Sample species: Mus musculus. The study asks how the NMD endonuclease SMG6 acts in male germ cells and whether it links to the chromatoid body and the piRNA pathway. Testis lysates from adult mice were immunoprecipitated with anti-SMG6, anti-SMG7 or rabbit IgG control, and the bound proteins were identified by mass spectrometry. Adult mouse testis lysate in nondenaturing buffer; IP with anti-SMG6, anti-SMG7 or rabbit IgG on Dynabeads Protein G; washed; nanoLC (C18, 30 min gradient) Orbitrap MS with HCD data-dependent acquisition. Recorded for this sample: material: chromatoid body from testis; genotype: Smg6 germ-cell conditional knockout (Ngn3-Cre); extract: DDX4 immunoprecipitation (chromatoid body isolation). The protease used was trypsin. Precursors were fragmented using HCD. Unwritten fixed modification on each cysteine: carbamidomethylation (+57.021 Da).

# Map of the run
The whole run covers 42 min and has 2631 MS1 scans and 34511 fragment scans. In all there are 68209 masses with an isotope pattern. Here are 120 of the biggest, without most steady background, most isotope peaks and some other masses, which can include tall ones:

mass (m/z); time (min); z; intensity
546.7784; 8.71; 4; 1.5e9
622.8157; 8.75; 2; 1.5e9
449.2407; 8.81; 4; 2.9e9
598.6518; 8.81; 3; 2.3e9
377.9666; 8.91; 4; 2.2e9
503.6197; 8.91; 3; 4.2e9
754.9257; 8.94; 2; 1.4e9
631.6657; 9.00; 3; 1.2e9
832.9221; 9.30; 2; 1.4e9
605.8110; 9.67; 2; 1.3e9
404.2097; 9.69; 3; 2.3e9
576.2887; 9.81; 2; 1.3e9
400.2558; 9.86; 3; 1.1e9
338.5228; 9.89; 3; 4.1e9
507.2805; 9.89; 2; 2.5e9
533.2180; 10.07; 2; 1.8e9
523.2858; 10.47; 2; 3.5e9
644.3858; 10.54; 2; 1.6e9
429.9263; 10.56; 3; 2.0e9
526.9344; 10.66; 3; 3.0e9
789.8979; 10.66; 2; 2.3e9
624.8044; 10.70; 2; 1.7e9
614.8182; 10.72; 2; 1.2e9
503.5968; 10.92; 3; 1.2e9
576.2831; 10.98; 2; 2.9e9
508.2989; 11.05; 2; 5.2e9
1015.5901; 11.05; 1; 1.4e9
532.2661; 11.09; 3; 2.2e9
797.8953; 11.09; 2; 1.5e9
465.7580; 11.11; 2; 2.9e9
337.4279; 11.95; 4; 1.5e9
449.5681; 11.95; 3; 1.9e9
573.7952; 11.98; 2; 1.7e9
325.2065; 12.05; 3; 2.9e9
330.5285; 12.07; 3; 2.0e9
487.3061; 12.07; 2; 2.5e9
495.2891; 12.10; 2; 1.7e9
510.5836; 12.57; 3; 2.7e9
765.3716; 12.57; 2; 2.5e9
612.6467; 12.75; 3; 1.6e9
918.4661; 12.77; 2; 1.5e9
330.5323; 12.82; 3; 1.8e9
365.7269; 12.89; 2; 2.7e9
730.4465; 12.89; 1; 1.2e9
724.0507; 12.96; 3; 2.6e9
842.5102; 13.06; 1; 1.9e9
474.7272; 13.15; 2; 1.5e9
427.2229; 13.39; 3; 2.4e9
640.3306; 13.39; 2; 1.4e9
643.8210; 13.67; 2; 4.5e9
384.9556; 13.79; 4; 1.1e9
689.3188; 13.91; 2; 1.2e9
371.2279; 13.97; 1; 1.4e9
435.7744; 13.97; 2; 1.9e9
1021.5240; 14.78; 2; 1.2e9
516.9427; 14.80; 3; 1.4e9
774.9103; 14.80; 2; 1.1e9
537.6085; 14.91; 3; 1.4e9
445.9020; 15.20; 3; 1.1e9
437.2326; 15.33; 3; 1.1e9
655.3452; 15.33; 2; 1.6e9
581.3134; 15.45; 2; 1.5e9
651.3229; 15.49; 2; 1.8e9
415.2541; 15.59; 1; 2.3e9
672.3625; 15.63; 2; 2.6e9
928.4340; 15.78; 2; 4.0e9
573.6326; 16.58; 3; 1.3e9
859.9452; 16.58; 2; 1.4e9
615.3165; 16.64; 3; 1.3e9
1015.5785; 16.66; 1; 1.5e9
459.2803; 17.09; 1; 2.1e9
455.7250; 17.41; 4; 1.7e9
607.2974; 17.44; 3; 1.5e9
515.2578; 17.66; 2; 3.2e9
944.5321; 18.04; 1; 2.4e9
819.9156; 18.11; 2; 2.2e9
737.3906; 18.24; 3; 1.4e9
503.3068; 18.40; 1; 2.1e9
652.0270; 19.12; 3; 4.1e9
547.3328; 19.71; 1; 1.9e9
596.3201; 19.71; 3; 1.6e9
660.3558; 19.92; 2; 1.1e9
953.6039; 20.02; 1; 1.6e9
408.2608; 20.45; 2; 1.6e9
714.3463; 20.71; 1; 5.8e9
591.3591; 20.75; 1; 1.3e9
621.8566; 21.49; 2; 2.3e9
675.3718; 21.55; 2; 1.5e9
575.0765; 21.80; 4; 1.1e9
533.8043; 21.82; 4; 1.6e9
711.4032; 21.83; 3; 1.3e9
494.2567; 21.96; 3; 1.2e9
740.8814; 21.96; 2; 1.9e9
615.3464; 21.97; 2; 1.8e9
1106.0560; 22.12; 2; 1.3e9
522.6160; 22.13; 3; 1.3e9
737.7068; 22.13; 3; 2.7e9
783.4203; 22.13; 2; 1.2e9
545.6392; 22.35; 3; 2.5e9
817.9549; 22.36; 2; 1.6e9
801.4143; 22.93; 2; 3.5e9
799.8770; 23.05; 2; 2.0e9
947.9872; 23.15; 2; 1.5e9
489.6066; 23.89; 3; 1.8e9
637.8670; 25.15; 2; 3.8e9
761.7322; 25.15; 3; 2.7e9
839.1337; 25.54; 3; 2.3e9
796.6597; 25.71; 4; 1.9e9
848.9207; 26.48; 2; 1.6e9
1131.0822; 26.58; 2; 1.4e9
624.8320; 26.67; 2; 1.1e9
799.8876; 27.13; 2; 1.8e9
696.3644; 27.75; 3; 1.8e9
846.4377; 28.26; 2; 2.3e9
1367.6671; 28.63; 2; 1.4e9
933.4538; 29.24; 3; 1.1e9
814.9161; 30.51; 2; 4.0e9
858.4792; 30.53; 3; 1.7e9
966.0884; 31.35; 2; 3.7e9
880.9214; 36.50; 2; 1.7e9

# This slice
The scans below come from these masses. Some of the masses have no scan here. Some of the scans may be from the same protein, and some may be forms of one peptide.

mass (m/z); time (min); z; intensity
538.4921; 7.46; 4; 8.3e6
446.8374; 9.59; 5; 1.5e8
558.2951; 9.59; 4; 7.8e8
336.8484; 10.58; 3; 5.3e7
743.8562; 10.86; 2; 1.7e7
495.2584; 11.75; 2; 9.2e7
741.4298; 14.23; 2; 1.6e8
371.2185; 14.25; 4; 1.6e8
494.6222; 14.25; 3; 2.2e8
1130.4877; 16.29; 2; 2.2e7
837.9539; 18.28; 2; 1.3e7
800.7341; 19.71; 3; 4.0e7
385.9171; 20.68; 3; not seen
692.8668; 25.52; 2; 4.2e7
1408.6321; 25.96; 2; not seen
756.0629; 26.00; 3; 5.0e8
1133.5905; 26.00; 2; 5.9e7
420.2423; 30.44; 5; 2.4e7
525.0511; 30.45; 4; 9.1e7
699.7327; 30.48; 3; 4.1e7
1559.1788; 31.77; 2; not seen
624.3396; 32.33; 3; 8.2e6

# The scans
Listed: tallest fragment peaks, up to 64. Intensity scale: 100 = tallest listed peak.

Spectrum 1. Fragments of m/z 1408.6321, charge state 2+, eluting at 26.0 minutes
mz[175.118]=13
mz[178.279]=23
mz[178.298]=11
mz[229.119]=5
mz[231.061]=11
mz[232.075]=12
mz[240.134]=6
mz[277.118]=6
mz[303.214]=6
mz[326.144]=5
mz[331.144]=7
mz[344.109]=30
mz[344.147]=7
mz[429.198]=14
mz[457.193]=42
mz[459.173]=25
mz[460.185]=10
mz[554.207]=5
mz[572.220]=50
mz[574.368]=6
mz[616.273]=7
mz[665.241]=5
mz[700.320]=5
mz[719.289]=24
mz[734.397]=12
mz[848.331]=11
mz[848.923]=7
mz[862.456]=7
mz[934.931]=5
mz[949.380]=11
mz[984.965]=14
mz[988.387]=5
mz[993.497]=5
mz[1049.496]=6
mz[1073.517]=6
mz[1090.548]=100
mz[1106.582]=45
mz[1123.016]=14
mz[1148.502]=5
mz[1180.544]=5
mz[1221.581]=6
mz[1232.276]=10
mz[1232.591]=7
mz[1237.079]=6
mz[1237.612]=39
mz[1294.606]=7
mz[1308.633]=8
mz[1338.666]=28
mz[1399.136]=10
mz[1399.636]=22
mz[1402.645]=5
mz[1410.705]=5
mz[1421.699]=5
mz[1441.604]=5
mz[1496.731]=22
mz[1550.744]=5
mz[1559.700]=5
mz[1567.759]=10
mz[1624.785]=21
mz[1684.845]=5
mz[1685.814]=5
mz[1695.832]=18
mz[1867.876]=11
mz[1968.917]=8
Best match: [+42.0106]-ADDLDFETGDAGASATFPMQCSALRK [0.99]
From: Eukaryotic translation initiation factor 5A-1 (Eif5a, P63242)
Identified fragments: {"303.214": "y2+", "574.368": "y5+", "734.397": "y6+", "862.456": "y7+", "993.497": "y8+", "1090.548": "y9+", "1237.612": "y10+", "1338.666": "y11+", "1496.731": "y13+", "1567.759": "y14+", "1624.785": "y15+", "1695.832": "y16+", "1867.876": "y18+", "1968.917": "y19+", "984.965": "y19++", "1049.496": "y20++", "1123.016": "y21++", "1180.544": "y22++", "1237.079": "y23++", "344.109": "b3+", "457.193": "b4+", "572.220": "b5+", "719.289": "b6+", "848.331": "b7+", "949.380": "b8+", "1073.517": "y9-NH3+", "1550.744": "y14-NH3+", "554.207": "b5-H2O+", "988.387": "b9-H2O+", "429.198": "a4+", "1399.636": "p-H2O++", "229.119": "internal-DL", "231.061": "internal-DD", "277.118": "internal-FE", "344.147": "internal-DDL", "459.173": "internal-DDLD"}

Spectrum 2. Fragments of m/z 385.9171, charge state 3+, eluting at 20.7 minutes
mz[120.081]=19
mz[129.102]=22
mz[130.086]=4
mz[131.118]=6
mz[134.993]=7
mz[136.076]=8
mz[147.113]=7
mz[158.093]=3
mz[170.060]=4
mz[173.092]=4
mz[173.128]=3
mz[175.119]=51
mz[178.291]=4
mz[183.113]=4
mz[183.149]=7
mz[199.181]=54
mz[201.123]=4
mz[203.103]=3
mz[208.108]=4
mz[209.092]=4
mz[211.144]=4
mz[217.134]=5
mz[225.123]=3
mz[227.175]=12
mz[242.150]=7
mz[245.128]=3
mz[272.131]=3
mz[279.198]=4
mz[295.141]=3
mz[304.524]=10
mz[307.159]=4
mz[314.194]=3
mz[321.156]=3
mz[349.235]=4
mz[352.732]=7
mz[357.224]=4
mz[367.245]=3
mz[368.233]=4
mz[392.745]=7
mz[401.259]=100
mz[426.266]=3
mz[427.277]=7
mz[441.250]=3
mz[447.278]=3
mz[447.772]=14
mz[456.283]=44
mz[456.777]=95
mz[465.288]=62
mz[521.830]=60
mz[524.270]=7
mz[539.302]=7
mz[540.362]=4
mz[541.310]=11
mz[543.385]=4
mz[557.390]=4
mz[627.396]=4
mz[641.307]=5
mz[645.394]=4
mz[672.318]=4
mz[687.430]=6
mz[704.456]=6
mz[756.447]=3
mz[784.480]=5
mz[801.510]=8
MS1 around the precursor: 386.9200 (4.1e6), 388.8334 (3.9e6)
Best match: LLQPFLLRR [0.99]
From: Chromodomain-helicase-DNA-binding protein 1-like (Chd1l, Q9CXF7)
Identified fragments: {"175.119": "y1+", "557.390": "y4+", "279.198": "y4++", "704.456": "y5+", "352.732": "y5++", "801.510": "y6+", "401.259": "y6++", "465.288": "y7++", "521.830": "y8++", "227.175": "b2+", "158.093": "y1-NH3+", "314.194": "y2-NH3+", "427.277": "y3-NH3+", "540.362": "y4-NH3+", "687.430": "y5-NH3+", "784.480": "y6-NH3+", "392.745": "y6-NH3++", "456.777": "y7-NH3++", "199.181": "a2+", "217.134": "internal-PF-CO", "242.150": "internal-LQ", "245.128": "internal-PF", "627.396": "internal-PFLLR", "120.081": "immonium F"}

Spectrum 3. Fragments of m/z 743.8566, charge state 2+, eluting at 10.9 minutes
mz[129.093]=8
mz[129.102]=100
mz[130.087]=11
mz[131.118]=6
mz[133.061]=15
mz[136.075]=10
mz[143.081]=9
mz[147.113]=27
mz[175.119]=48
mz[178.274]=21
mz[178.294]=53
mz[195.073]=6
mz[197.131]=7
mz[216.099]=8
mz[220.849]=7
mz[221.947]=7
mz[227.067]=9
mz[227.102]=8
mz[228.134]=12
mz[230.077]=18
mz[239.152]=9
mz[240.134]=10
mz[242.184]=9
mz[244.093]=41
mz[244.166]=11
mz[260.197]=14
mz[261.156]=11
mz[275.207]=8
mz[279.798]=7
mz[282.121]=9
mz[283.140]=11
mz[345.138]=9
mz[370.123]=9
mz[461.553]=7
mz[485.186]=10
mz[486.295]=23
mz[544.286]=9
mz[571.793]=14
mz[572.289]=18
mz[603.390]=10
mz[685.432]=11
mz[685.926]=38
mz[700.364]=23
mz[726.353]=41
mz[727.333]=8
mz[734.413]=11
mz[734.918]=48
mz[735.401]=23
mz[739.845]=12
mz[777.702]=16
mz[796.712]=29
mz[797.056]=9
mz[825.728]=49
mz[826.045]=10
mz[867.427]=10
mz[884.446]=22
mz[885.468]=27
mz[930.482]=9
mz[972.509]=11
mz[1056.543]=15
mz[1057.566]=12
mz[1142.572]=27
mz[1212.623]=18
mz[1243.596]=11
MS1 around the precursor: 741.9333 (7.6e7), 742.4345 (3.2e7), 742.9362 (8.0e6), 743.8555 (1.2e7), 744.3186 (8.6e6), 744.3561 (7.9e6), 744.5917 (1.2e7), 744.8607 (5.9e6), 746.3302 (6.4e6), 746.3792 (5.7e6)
Best match: DQTPDENDQVVVK [0.55]
From: Insulin-like growth factor 2 mRNA-binding protein 3 (Igf2bp3, Q9CPN8), if the peptide is right
Identified fragments: {"147.113": "y1+", "930.482": "y8+", "1142.572": "y10+", "571.793": "y10++", "1243.596": "y11+", "244.093": "b2+", "345.138": "b3+", "129.102": "y1-H2O+", "130.087": "y1-NH3+", "227.067": "b2-NH3+", "216.099": "a2+"}

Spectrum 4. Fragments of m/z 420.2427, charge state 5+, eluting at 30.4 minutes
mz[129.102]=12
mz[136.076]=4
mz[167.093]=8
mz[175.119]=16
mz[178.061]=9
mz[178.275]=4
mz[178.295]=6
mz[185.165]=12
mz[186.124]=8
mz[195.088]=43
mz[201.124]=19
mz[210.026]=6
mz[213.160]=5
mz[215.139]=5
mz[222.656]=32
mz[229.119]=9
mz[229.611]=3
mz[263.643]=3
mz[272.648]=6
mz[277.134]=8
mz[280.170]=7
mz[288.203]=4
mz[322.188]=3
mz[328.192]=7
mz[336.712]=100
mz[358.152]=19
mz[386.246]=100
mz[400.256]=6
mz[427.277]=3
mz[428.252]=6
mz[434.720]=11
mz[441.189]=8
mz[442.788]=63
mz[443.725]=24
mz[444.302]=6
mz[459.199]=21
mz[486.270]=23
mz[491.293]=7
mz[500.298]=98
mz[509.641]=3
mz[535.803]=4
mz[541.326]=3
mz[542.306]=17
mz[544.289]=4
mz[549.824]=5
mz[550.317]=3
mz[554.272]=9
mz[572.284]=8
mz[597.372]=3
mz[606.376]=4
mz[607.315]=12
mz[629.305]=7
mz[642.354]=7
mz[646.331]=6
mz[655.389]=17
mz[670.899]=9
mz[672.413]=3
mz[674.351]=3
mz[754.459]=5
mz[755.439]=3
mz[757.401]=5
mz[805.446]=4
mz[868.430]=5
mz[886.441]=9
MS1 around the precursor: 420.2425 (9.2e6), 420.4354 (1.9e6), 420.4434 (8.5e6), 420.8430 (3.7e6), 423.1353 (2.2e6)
Best match: GHYTIGKEIVDLVLDRIR [0.99]
From: Tubulin alpha-3 chain (Tuba3a, P05214)
Identified fragments: {"175.119": "y1+", "288.203": "y2+", "444.302": "y3+", "222.656": "y3++", "280.170": "y4++", "672.413": "y5+", "336.712": "y5++", "386.246": "y6++", "442.788": "y7++", "500.298": "y8++", "606.376": "y10++", "670.899": "y11++", "195.088": "b2+", "358.152": "b3+", "459.199": "b4+", "572.284": "b5+", "629.305": "b6+", "757.401": "b7+", "886.441": "b8+", "443.725": "b8++", "607.315": "b11++", "427.277": "y3-NH3+", "541.326": "y4-H2O+", "542.306": "y4-NH3+", "655.389": "y5-NH3+", "754.459": "y6-NH3+", "491.293": "y8-H2O++", "597.372": "y10-H2O++", "441.189": "b4-H2O+", "554.272": "b5-H2O+", "868.430": "b8-H2O+", "434.720": "b8-H2O++", "167.093": "a2+", "544.289": "a5+", "185.165": "internal-IV-CO", "186.124": "internal-GK", "201.124": "internal-DL-CO", "213.160": "internal-IV", "215.139": "internal-TI", "229.119": "internal-DL", "400.256": "internal-TIGK", "428.252": "internal-IGKE", "136.076": "immonium Y"}

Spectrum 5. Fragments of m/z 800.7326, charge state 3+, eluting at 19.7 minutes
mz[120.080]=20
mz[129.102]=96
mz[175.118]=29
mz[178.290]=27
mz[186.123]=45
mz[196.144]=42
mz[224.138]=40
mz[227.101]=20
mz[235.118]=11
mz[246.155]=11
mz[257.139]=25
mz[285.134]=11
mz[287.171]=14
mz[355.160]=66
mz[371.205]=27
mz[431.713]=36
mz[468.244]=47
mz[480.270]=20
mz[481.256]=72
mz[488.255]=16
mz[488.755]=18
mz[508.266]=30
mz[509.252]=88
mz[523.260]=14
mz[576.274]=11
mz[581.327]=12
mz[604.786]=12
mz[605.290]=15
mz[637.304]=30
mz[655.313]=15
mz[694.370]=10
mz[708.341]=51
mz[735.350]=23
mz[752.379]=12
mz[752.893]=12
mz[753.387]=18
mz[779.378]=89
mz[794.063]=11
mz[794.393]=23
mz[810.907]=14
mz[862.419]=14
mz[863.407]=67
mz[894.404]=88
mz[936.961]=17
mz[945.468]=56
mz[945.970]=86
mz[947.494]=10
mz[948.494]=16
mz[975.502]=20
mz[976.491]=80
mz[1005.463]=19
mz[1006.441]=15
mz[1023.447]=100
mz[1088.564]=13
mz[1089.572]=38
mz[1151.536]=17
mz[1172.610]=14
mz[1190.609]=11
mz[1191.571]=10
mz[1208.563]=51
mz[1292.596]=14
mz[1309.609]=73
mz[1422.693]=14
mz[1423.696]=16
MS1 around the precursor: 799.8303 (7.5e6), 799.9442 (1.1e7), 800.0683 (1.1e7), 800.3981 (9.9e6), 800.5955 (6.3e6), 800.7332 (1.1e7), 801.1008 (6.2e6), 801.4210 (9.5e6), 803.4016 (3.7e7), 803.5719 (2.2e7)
Best match: no confident match

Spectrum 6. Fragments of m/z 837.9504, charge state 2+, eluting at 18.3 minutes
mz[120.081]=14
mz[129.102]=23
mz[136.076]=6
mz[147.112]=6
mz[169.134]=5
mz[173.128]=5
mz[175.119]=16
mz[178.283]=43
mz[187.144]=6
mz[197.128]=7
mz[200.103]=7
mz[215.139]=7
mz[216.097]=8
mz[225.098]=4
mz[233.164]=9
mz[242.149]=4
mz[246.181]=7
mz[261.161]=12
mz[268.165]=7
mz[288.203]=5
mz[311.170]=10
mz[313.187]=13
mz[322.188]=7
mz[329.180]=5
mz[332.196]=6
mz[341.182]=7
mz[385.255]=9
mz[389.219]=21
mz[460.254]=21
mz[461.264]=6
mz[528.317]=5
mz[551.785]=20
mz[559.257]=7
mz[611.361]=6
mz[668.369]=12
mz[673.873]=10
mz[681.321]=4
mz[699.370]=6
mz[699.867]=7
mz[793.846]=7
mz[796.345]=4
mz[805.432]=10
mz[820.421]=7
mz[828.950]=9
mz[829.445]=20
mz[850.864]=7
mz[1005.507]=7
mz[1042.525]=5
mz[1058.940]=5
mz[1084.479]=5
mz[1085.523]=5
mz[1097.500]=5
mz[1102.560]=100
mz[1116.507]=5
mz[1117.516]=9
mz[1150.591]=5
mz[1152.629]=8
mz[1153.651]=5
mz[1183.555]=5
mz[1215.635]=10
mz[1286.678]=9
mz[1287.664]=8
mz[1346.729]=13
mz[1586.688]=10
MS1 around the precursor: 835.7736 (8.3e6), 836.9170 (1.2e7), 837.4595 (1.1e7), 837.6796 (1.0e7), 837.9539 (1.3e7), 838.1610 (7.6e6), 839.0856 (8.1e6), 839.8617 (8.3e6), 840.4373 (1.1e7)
Best match: FLQALPAEHGPEPLR [0.99]
From: Chromodomain-helicase-DNA-binding protein 1-like (Chd1l, Q9CXF7)
Identified fragments: {"175.119": "y1+", "288.203": "y2+", "385.255": "y3+", "668.369": "y6+", "805.432": "y7+", "1005.507": "y9+", "1102.560": "y10+", "551.785": "y10++", "1215.635": "y11+", "1286.678": "y12+", "261.161": "b2+", "389.219": "b3+", "460.254": "b4+", "1085.523": "y10-NH3+", "699.370": "y13-NH3++", "233.164": "a2+", "828.950": "p-H2O++", "829.445": "p-NH3++", "200.103": "internal-QA", "242.149": "internal-LQ", "313.187": "internal-LQA", "120.081": "immonium F", "699.867": "y13-NH3++ M+1"}

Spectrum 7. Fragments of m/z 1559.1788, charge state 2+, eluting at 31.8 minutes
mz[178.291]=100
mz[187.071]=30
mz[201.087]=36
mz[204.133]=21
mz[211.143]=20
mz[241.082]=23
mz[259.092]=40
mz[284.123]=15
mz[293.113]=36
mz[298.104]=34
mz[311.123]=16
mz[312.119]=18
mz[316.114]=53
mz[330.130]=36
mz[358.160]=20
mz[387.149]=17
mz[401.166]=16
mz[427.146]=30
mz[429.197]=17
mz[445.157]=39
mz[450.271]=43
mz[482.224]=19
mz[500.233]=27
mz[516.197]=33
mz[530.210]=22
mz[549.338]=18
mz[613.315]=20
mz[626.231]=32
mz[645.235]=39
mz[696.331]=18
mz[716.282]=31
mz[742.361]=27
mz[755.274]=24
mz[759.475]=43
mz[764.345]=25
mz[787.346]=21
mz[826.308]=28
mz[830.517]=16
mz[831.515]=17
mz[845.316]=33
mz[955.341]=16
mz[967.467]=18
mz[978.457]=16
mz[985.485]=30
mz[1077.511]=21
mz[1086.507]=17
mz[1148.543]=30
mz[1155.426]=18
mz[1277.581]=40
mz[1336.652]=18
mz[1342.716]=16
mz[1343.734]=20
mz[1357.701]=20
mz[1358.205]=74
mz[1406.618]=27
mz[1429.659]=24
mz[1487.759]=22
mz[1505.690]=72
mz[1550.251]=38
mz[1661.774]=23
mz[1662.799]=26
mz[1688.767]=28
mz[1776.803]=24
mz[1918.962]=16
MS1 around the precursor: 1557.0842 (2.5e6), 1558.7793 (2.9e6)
Best match: EDLAALEKDYEEVGVDSVEAEAEEGEEY [0.99]
From: Tubulin alpha-3 chain (Tuba3a, P05214)
Identified fragments: {"311.123": "y2+", "626.231": "y5+", "755.274": "y6+", "826.308": "y7+", "955.341": "y8+", "1155.426": "y10+", "358.160": "b3+", "429.197": "b4+", "500.233": "b5+", "613.315": "b6+", "742.361": "b7+", "985.485": "b9+", "1148.543": "b10+", "1277.581": "b11+", "1406.618": "b12+", "1505.690": "b13+", "1661.774": "b15+", "1776.803": "b16+", "293.113": "y2-H2O+", "482.224": "b5-H2O+", "967.467": "b9-H2O+", "298.104": "internal-EEG-H2O", "312.119": "internal-EAE-H2O", "316.114": "internal-EEG", "330.130": "internal-EAE", "387.149": "internal-AEEG", "401.166": "internal-EAEA", "445.157": "internal-EEGE"}

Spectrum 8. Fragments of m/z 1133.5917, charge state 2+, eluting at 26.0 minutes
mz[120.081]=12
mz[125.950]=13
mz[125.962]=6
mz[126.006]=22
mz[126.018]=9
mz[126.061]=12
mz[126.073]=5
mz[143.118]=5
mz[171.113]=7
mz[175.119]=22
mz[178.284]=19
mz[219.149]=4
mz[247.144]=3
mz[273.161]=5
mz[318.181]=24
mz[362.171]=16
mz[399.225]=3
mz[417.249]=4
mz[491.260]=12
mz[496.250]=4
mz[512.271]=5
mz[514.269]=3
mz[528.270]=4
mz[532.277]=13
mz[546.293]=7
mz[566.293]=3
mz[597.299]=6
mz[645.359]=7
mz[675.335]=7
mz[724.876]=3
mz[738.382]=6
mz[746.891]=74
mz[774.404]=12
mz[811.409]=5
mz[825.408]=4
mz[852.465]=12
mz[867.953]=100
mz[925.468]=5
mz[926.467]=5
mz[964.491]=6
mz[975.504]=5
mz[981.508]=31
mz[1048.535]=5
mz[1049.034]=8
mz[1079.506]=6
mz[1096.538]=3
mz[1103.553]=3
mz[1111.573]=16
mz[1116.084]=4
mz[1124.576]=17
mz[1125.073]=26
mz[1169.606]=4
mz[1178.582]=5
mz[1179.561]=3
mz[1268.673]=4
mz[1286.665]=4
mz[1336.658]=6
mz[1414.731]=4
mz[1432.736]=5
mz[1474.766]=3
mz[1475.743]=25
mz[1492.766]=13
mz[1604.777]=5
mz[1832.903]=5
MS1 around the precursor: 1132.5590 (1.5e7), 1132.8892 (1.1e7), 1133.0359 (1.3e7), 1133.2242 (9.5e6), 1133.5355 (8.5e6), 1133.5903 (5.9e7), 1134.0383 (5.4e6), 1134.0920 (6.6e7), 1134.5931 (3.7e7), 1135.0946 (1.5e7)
Best match: AVFVDLEPTVVDEVRTGTYR [0.99]
From: Tubulin alpha-3 chain (Tuba3a, P05214)
Identified fragments: {"175.119": "y1+", "496.250": "y4+", "597.299": "y5+", "852.465": "y7+", "981.508": "y8+", "1096.538": "y9+", "1492.766": "y13+", "746.891": "y13++", "811.409": "y14++", "867.953": "y15++", "925.468": "y16++", "1048.535": "y18++", "171.113": "b2+", "318.181": "b3+", "417.249": "b4+", "532.277": "b5+", "645.359": "b6+", "774.404": "b7+", "964.491": "y8-NH3+", "1079.506": "y9-NH3+", "1178.582": "y10-NH3+", "1474.766": "y13-H2O+", "1475.743": "y13-NH3+", "738.382": "y13-NH3++", "1604.777": "y14-NH3+", "1832.903": "y16-NH3+", "514.269": "b5-H2O+", "143.118": "a2+", "1124.576": "p-H2O++", "1125.073": "p-NH3++", "219.149": "internal-VF-CO", "247.144": "internal-VF", "362.171": "internal-FVD", "512.271": "internal-PTVVD", "120.081": "immonium F", "1049.034": "y18++ M+1"}

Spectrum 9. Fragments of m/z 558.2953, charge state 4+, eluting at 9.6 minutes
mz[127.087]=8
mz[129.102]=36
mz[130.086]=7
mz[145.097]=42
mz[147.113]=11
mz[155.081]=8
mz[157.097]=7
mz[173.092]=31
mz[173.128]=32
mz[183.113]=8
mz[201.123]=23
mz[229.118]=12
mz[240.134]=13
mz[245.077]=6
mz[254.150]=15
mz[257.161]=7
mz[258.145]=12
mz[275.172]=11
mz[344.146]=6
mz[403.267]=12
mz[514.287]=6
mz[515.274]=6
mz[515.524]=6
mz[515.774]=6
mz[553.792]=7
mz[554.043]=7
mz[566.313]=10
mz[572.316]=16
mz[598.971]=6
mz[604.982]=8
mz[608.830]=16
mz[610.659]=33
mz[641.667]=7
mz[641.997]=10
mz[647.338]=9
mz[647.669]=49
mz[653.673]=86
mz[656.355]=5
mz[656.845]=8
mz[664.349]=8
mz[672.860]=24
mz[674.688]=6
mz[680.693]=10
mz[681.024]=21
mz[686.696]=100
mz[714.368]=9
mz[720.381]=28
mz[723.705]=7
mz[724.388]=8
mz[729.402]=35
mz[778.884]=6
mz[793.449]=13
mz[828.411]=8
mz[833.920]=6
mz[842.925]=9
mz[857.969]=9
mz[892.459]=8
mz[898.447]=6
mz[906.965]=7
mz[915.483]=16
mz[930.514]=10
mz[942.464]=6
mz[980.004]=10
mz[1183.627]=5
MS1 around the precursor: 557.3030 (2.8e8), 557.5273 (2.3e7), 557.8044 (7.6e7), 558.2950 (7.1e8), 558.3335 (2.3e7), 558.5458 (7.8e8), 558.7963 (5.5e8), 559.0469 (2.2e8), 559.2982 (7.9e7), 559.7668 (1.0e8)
Best match: KELDESVLGQTGPYRRPER [0.60]
From: Mitochondrial import inner membrane translocase subunit TIM44 (Timm44, O35857), if the peptide is right
Identified fragments: {"515.774": "y8++", "566.313": "y9++", "258.145": "b2+", "915.483": "b16++", "610.659": "b16+++", "240.134": "b2-H2O+", "828.411": "b15-H2O++", "906.965": "b16-NH3++", "553.792": "p-H2O++++", "554.043": "p-NH3++++"}

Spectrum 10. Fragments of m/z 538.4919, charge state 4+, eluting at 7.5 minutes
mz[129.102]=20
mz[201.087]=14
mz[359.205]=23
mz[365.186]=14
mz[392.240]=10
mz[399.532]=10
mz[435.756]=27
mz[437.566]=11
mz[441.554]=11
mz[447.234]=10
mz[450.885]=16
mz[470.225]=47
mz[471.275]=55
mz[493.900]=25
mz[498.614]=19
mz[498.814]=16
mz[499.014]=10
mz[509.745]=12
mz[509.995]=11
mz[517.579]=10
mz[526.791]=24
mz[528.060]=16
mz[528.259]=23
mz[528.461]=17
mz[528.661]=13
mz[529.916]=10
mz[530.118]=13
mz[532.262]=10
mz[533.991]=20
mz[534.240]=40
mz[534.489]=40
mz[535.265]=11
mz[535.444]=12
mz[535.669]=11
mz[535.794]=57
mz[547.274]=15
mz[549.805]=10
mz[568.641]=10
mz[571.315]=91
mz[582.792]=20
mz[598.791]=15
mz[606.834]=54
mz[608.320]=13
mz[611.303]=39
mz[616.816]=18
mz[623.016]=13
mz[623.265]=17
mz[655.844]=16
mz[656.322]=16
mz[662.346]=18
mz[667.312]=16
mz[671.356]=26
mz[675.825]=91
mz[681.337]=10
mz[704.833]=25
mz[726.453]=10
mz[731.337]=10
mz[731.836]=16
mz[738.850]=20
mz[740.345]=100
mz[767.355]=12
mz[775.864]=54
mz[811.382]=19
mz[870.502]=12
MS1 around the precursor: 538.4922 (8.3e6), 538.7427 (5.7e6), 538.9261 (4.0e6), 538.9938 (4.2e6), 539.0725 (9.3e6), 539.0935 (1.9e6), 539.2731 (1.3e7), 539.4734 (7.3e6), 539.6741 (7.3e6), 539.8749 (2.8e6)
Best match: unidentified

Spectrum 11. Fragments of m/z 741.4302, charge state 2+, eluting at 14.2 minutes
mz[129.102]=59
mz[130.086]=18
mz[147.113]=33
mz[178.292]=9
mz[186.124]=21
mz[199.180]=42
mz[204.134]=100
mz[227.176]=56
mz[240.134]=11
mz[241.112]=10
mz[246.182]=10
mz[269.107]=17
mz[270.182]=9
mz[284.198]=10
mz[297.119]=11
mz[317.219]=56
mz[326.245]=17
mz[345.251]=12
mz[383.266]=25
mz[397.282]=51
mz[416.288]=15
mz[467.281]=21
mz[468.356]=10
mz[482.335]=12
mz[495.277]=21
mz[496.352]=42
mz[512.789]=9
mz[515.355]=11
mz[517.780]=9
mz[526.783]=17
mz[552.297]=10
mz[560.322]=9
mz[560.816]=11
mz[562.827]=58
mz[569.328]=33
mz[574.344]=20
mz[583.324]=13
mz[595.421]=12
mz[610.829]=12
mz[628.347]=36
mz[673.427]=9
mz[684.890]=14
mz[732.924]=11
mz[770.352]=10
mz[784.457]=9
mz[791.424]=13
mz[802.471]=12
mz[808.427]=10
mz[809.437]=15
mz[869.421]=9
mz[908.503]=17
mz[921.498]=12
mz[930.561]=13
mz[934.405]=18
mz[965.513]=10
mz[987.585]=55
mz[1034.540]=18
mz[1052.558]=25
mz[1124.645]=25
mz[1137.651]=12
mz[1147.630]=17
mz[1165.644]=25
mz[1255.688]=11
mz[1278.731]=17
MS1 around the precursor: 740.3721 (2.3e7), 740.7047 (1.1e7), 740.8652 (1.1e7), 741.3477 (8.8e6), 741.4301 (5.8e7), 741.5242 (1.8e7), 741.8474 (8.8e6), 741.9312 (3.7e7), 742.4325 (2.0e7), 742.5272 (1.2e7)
Best match: LLMHGKEVGSIIGK [0.99]
From: Poly(rC)-binding protein 1 (Pcbp1, P60335) (or a close relative)
Identified fragments: {"147.113": "y1+", "204.134": "y2+", "317.219": "y3+", "673.427": "y7+", "802.471": "y8+", "930.561": "y9+", "987.585": "y10+", "1124.645": "y11+", "562.827": "y11++", "1255.688": "y12+", "628.347": "y12++", "684.890": "y13++", "227.176": "b2+", "495.277": "b4+", "552.297": "b5+", "809.437": "b7+", "908.503": "b8+", "1052.558": "b10+", "526.783": "b10++", "1165.644": "b11+", "583.324": "b11++", "1278.731": "b12+", "129.102": "y1-H2O+", "130.086": "y1-NH3+", "186.124": "y2-H2O+", "784.457": "y8-H2O+", "791.424": "b7-H2O+", "1034.540": "b10-H2O+", "517.780": "b10-H2O++", "1147.630": "b11-H2O+", "199.180": "a2+", "467.281": "a4+", "1137.651": "a11+", "732.924": "p-NH3++", "241.112": "internal-MH-CO", "269.107": "internal-MH", "284.198": "internal-IIG"}

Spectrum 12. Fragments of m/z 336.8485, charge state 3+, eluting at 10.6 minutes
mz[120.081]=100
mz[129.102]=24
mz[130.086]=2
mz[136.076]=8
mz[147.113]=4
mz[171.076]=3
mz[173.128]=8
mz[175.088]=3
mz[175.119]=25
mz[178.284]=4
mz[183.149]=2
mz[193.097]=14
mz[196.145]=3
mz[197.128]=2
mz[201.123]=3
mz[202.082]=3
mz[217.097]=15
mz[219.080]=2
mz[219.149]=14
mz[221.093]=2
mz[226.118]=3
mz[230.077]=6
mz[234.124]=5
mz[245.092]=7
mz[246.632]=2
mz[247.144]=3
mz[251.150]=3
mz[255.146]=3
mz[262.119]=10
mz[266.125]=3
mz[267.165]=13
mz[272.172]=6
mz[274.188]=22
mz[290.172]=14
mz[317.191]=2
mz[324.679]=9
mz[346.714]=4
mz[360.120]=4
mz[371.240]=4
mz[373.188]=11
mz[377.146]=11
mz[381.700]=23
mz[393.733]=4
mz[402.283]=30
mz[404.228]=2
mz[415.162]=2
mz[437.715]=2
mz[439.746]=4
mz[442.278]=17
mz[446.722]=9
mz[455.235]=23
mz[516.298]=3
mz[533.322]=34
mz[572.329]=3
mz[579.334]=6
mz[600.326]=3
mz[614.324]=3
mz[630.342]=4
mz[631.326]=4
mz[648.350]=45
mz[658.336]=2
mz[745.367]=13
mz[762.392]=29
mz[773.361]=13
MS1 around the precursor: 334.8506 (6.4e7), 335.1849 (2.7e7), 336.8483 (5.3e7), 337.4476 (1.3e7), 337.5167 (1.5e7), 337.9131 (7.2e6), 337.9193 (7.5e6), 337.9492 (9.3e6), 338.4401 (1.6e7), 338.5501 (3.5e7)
Best match: VFNDMKVR [0.99]
From: Cofilin-1 (Cfl1, P18760) (or a close relative)
Identified fragments: {"175.119": "y1+", "274.188": "y2+", "402.283": "y3+", "533.322": "y4+", "267.165": "y4++", "648.350": "y5+", "324.679": "y5++", "762.392": "y6+", "381.700": "y6++", "455.235": "y7++", "247.144": "b2+", "516.298": "y4-NH3+", "630.342": "y5-H2O+", "631.326": "y5-NH3+", "745.367": "y6-NH3+", "373.188": "y6-NH3++", "446.722": "y7-NH3++", "219.149": "a2+", "202.082": "internal-ND-CO", "230.077": "internal-ND", "234.124": "internal-FN-CO", "262.119": "internal-FN", "377.146": "internal-FND", "120.081": "immonium F"}

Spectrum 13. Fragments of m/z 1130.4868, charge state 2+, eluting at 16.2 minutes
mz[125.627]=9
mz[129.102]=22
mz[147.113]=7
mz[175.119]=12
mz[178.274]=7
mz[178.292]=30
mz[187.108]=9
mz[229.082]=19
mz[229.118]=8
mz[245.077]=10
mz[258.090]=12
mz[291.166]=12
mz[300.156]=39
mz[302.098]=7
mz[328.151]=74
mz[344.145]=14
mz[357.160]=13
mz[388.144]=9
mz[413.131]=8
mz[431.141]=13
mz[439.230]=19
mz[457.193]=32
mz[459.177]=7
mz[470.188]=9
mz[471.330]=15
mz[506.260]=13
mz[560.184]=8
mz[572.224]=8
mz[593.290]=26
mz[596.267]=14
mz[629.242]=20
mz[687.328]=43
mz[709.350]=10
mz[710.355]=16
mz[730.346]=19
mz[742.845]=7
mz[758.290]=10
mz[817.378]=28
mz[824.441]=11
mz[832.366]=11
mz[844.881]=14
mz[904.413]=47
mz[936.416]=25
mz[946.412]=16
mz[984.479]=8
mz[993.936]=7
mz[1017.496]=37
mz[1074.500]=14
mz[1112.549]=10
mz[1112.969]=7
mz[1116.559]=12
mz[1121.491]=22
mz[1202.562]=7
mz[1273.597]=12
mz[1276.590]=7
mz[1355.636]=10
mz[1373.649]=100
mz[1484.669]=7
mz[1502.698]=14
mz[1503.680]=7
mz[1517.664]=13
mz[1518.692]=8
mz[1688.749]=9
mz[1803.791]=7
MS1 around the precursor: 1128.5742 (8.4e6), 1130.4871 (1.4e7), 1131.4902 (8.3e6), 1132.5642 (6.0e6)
Best match: [+42.0106]-ADVEDGEEPCVLSSHSGSAGSK [0.99]
From: RING-box protein 2 (Rnf7, Q9WTZ1)
Identified fragments: {"147.113": "y1+", "291.166": "y3+", "506.260": "y6+", "593.290": "y7+", "730.346": "y8+", "817.378": "y9+", "904.413": "y10+", "1017.496": "y11+", "1116.559": "y12+", "1276.590": "y13+", "1373.649": "y14+", "687.328": "y14++", "1502.698": "y15+", "1688.749": "y17+", "844.881": "y17++", "1803.791": "y18+", "229.082": "b2+", "328.151": "b3+", "457.193": "b4+", "572.224": "b5+", "629.242": "b6+", "758.290": "b7+", "129.102": "y1-H2O+", "1355.636": "y14-H2O+", "1484.669": "y15-H2O+", "742.845": "y15-H2O++", "300.156": "a3+", "1121.491": "p-H2O++", "229.118": "internal-VE", "245.077": "internal-ED", "258.090": "internal-PC", "302.098": "internal-EDG", "344.145": "internal-DVE", "357.160": "internal-PCV", "431.141": "internal-EDGE"}

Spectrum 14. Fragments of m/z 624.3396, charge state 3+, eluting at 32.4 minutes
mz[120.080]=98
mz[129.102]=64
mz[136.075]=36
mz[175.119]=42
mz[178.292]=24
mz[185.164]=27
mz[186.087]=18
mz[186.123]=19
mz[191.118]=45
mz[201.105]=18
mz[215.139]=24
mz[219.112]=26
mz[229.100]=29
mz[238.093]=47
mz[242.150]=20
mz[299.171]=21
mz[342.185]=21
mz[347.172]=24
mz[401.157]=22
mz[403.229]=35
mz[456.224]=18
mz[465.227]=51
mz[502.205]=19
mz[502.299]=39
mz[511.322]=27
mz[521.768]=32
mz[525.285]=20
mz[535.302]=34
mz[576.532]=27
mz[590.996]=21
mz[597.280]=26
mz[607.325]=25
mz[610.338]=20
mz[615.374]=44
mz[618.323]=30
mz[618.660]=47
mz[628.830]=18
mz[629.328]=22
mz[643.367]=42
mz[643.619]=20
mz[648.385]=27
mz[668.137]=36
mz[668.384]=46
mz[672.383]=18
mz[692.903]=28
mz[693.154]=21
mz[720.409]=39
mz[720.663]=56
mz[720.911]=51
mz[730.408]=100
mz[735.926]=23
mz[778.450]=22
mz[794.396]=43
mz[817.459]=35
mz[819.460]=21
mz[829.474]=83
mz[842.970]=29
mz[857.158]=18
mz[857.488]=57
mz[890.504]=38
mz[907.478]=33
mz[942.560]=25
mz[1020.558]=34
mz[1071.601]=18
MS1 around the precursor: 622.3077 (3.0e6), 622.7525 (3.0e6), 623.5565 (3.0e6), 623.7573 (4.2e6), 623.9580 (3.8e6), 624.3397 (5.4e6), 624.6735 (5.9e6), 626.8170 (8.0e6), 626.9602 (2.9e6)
Best match: [+43.0058]-GHYTIGKEIVDLVLDR [0.85]
From: Tubulin alpha-3 chain (Tuba3a, P05214)
Identified fragments: {"175.119": "y1+", "403.229": "y3+", "502.299": "y4+", "730.408": "y6+", "829.474": "y7+", "942.560": "y8+", "1071.601": "y9+", "735.926": "y13++", "817.459": "y14++", "590.996": "y15+++", "238.093": "b2+", "401.157": "b3+", "502.205": "b4+", "465.227": "b8++", "521.768": "b9++", "597.280": "b5-H2O+", "456.224": "b8-H2O++", "618.660": "p-NH3+++", "136.075": "immonium Y"}

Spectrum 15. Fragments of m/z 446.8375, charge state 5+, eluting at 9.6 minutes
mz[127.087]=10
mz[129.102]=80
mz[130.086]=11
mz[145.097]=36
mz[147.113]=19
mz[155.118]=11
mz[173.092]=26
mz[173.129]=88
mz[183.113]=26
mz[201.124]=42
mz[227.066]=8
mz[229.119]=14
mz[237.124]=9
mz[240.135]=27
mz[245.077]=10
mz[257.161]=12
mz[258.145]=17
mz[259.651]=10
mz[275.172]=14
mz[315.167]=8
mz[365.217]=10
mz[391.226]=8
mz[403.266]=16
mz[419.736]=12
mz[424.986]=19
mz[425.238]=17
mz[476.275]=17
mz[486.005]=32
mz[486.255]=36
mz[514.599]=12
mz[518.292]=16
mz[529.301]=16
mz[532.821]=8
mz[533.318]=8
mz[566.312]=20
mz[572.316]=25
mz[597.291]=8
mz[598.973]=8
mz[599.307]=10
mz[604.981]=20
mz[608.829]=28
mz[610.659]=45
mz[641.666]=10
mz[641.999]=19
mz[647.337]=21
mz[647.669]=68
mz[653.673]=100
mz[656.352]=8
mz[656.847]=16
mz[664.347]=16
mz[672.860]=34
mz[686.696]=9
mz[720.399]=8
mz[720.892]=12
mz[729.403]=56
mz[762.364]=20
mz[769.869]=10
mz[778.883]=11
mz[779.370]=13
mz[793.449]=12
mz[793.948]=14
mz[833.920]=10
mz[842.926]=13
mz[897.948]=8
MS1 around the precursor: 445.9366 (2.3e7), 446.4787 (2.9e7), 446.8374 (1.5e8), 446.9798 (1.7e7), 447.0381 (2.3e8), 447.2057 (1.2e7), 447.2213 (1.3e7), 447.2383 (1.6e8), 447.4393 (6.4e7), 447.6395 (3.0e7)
Best match: KELDESVLGQTGPYRRPER [0.60]
From: Mitochondrial import inner membrane translocase subunit TIM44 (Timm44, O35857), if the peptide is right
Identified fragments: {"566.312": "y9++", "258.145": "b2+", "486.255": "b4+", "610.659": "b16+++", "240.135": "b2-H2O+", "597.291": "b5-H2O+"}

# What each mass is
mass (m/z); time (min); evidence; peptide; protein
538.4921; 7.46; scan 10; unassigned; -
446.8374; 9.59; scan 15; KELDESVLGQTGPYRRPER (uncertain); Timm44, if the peptide is right
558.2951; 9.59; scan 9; KELDESVLGQTGPYRRPER (uncertain); Timm44, if the peptide is right
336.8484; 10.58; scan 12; VFNDMKVR; Cfl1 (or a close relative)
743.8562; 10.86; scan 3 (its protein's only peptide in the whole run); DQTPDENDQVVVK (uncertain); Igf2bp3, if the peptide is right (rests on one peptide)
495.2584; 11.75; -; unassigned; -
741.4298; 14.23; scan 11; LLMHGKEVGSIIGK; Pcbp1 (or a close relative)
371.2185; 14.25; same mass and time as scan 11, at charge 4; LLMHGKEVGSIIGK; Pcbp1 (or a close relative)
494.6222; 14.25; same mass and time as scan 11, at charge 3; LLMHGKEVGSIIGK; Pcbp1 (or a close relative)
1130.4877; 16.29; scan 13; [+42.0106]-ADVEDGEEPCVLSSHSGSAGSK; Rnf7
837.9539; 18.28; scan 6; FLQALPAEHGPEPLR; Chd1l
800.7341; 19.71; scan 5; unassigned; -
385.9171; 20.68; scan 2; LLQPFLLRR; Chd1l
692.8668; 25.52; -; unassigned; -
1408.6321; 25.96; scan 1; [+42.0106]-ADDLDFETGDAGASATFPMQCSALRK; Eif5a
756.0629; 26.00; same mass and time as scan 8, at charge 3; AVFVDLEPTVVDEVRTGTYR; Tuba3a
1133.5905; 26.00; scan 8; AVFVDLEPTVVDEVRTGTYR; Tuba3a
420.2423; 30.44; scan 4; GHYTIGKEIVDLVLDRIR; Tuba3a
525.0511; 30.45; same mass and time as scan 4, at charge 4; GHYTIGKEIVDLVLDRIR; Tuba3a
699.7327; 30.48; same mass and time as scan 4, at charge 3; GHYTIGKEIVDLVLDRIR; Tuba3a
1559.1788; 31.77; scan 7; EDLAALEKDYEEVGVDSVEAEAEEGEEY; Tuba3a
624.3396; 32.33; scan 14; [+43.0058]-GHYTIGKEIVDLVLDR; Tuba3a

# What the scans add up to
- Scans 2 and 6: 2 peptides of Chromodomain-helicase-DNA-binding protein 1-like (Chd1l, Q9CXF7). These scans cover residues 8-22 and 247-255 of its 900 residues.
- Scans 4, 7, 8 and 14: 4 peptides of Tubulin alpha-3 chain (Tuba3a, P05214). These scans cover residues 65-84, 106-123 and 423-450 of its 450 residues.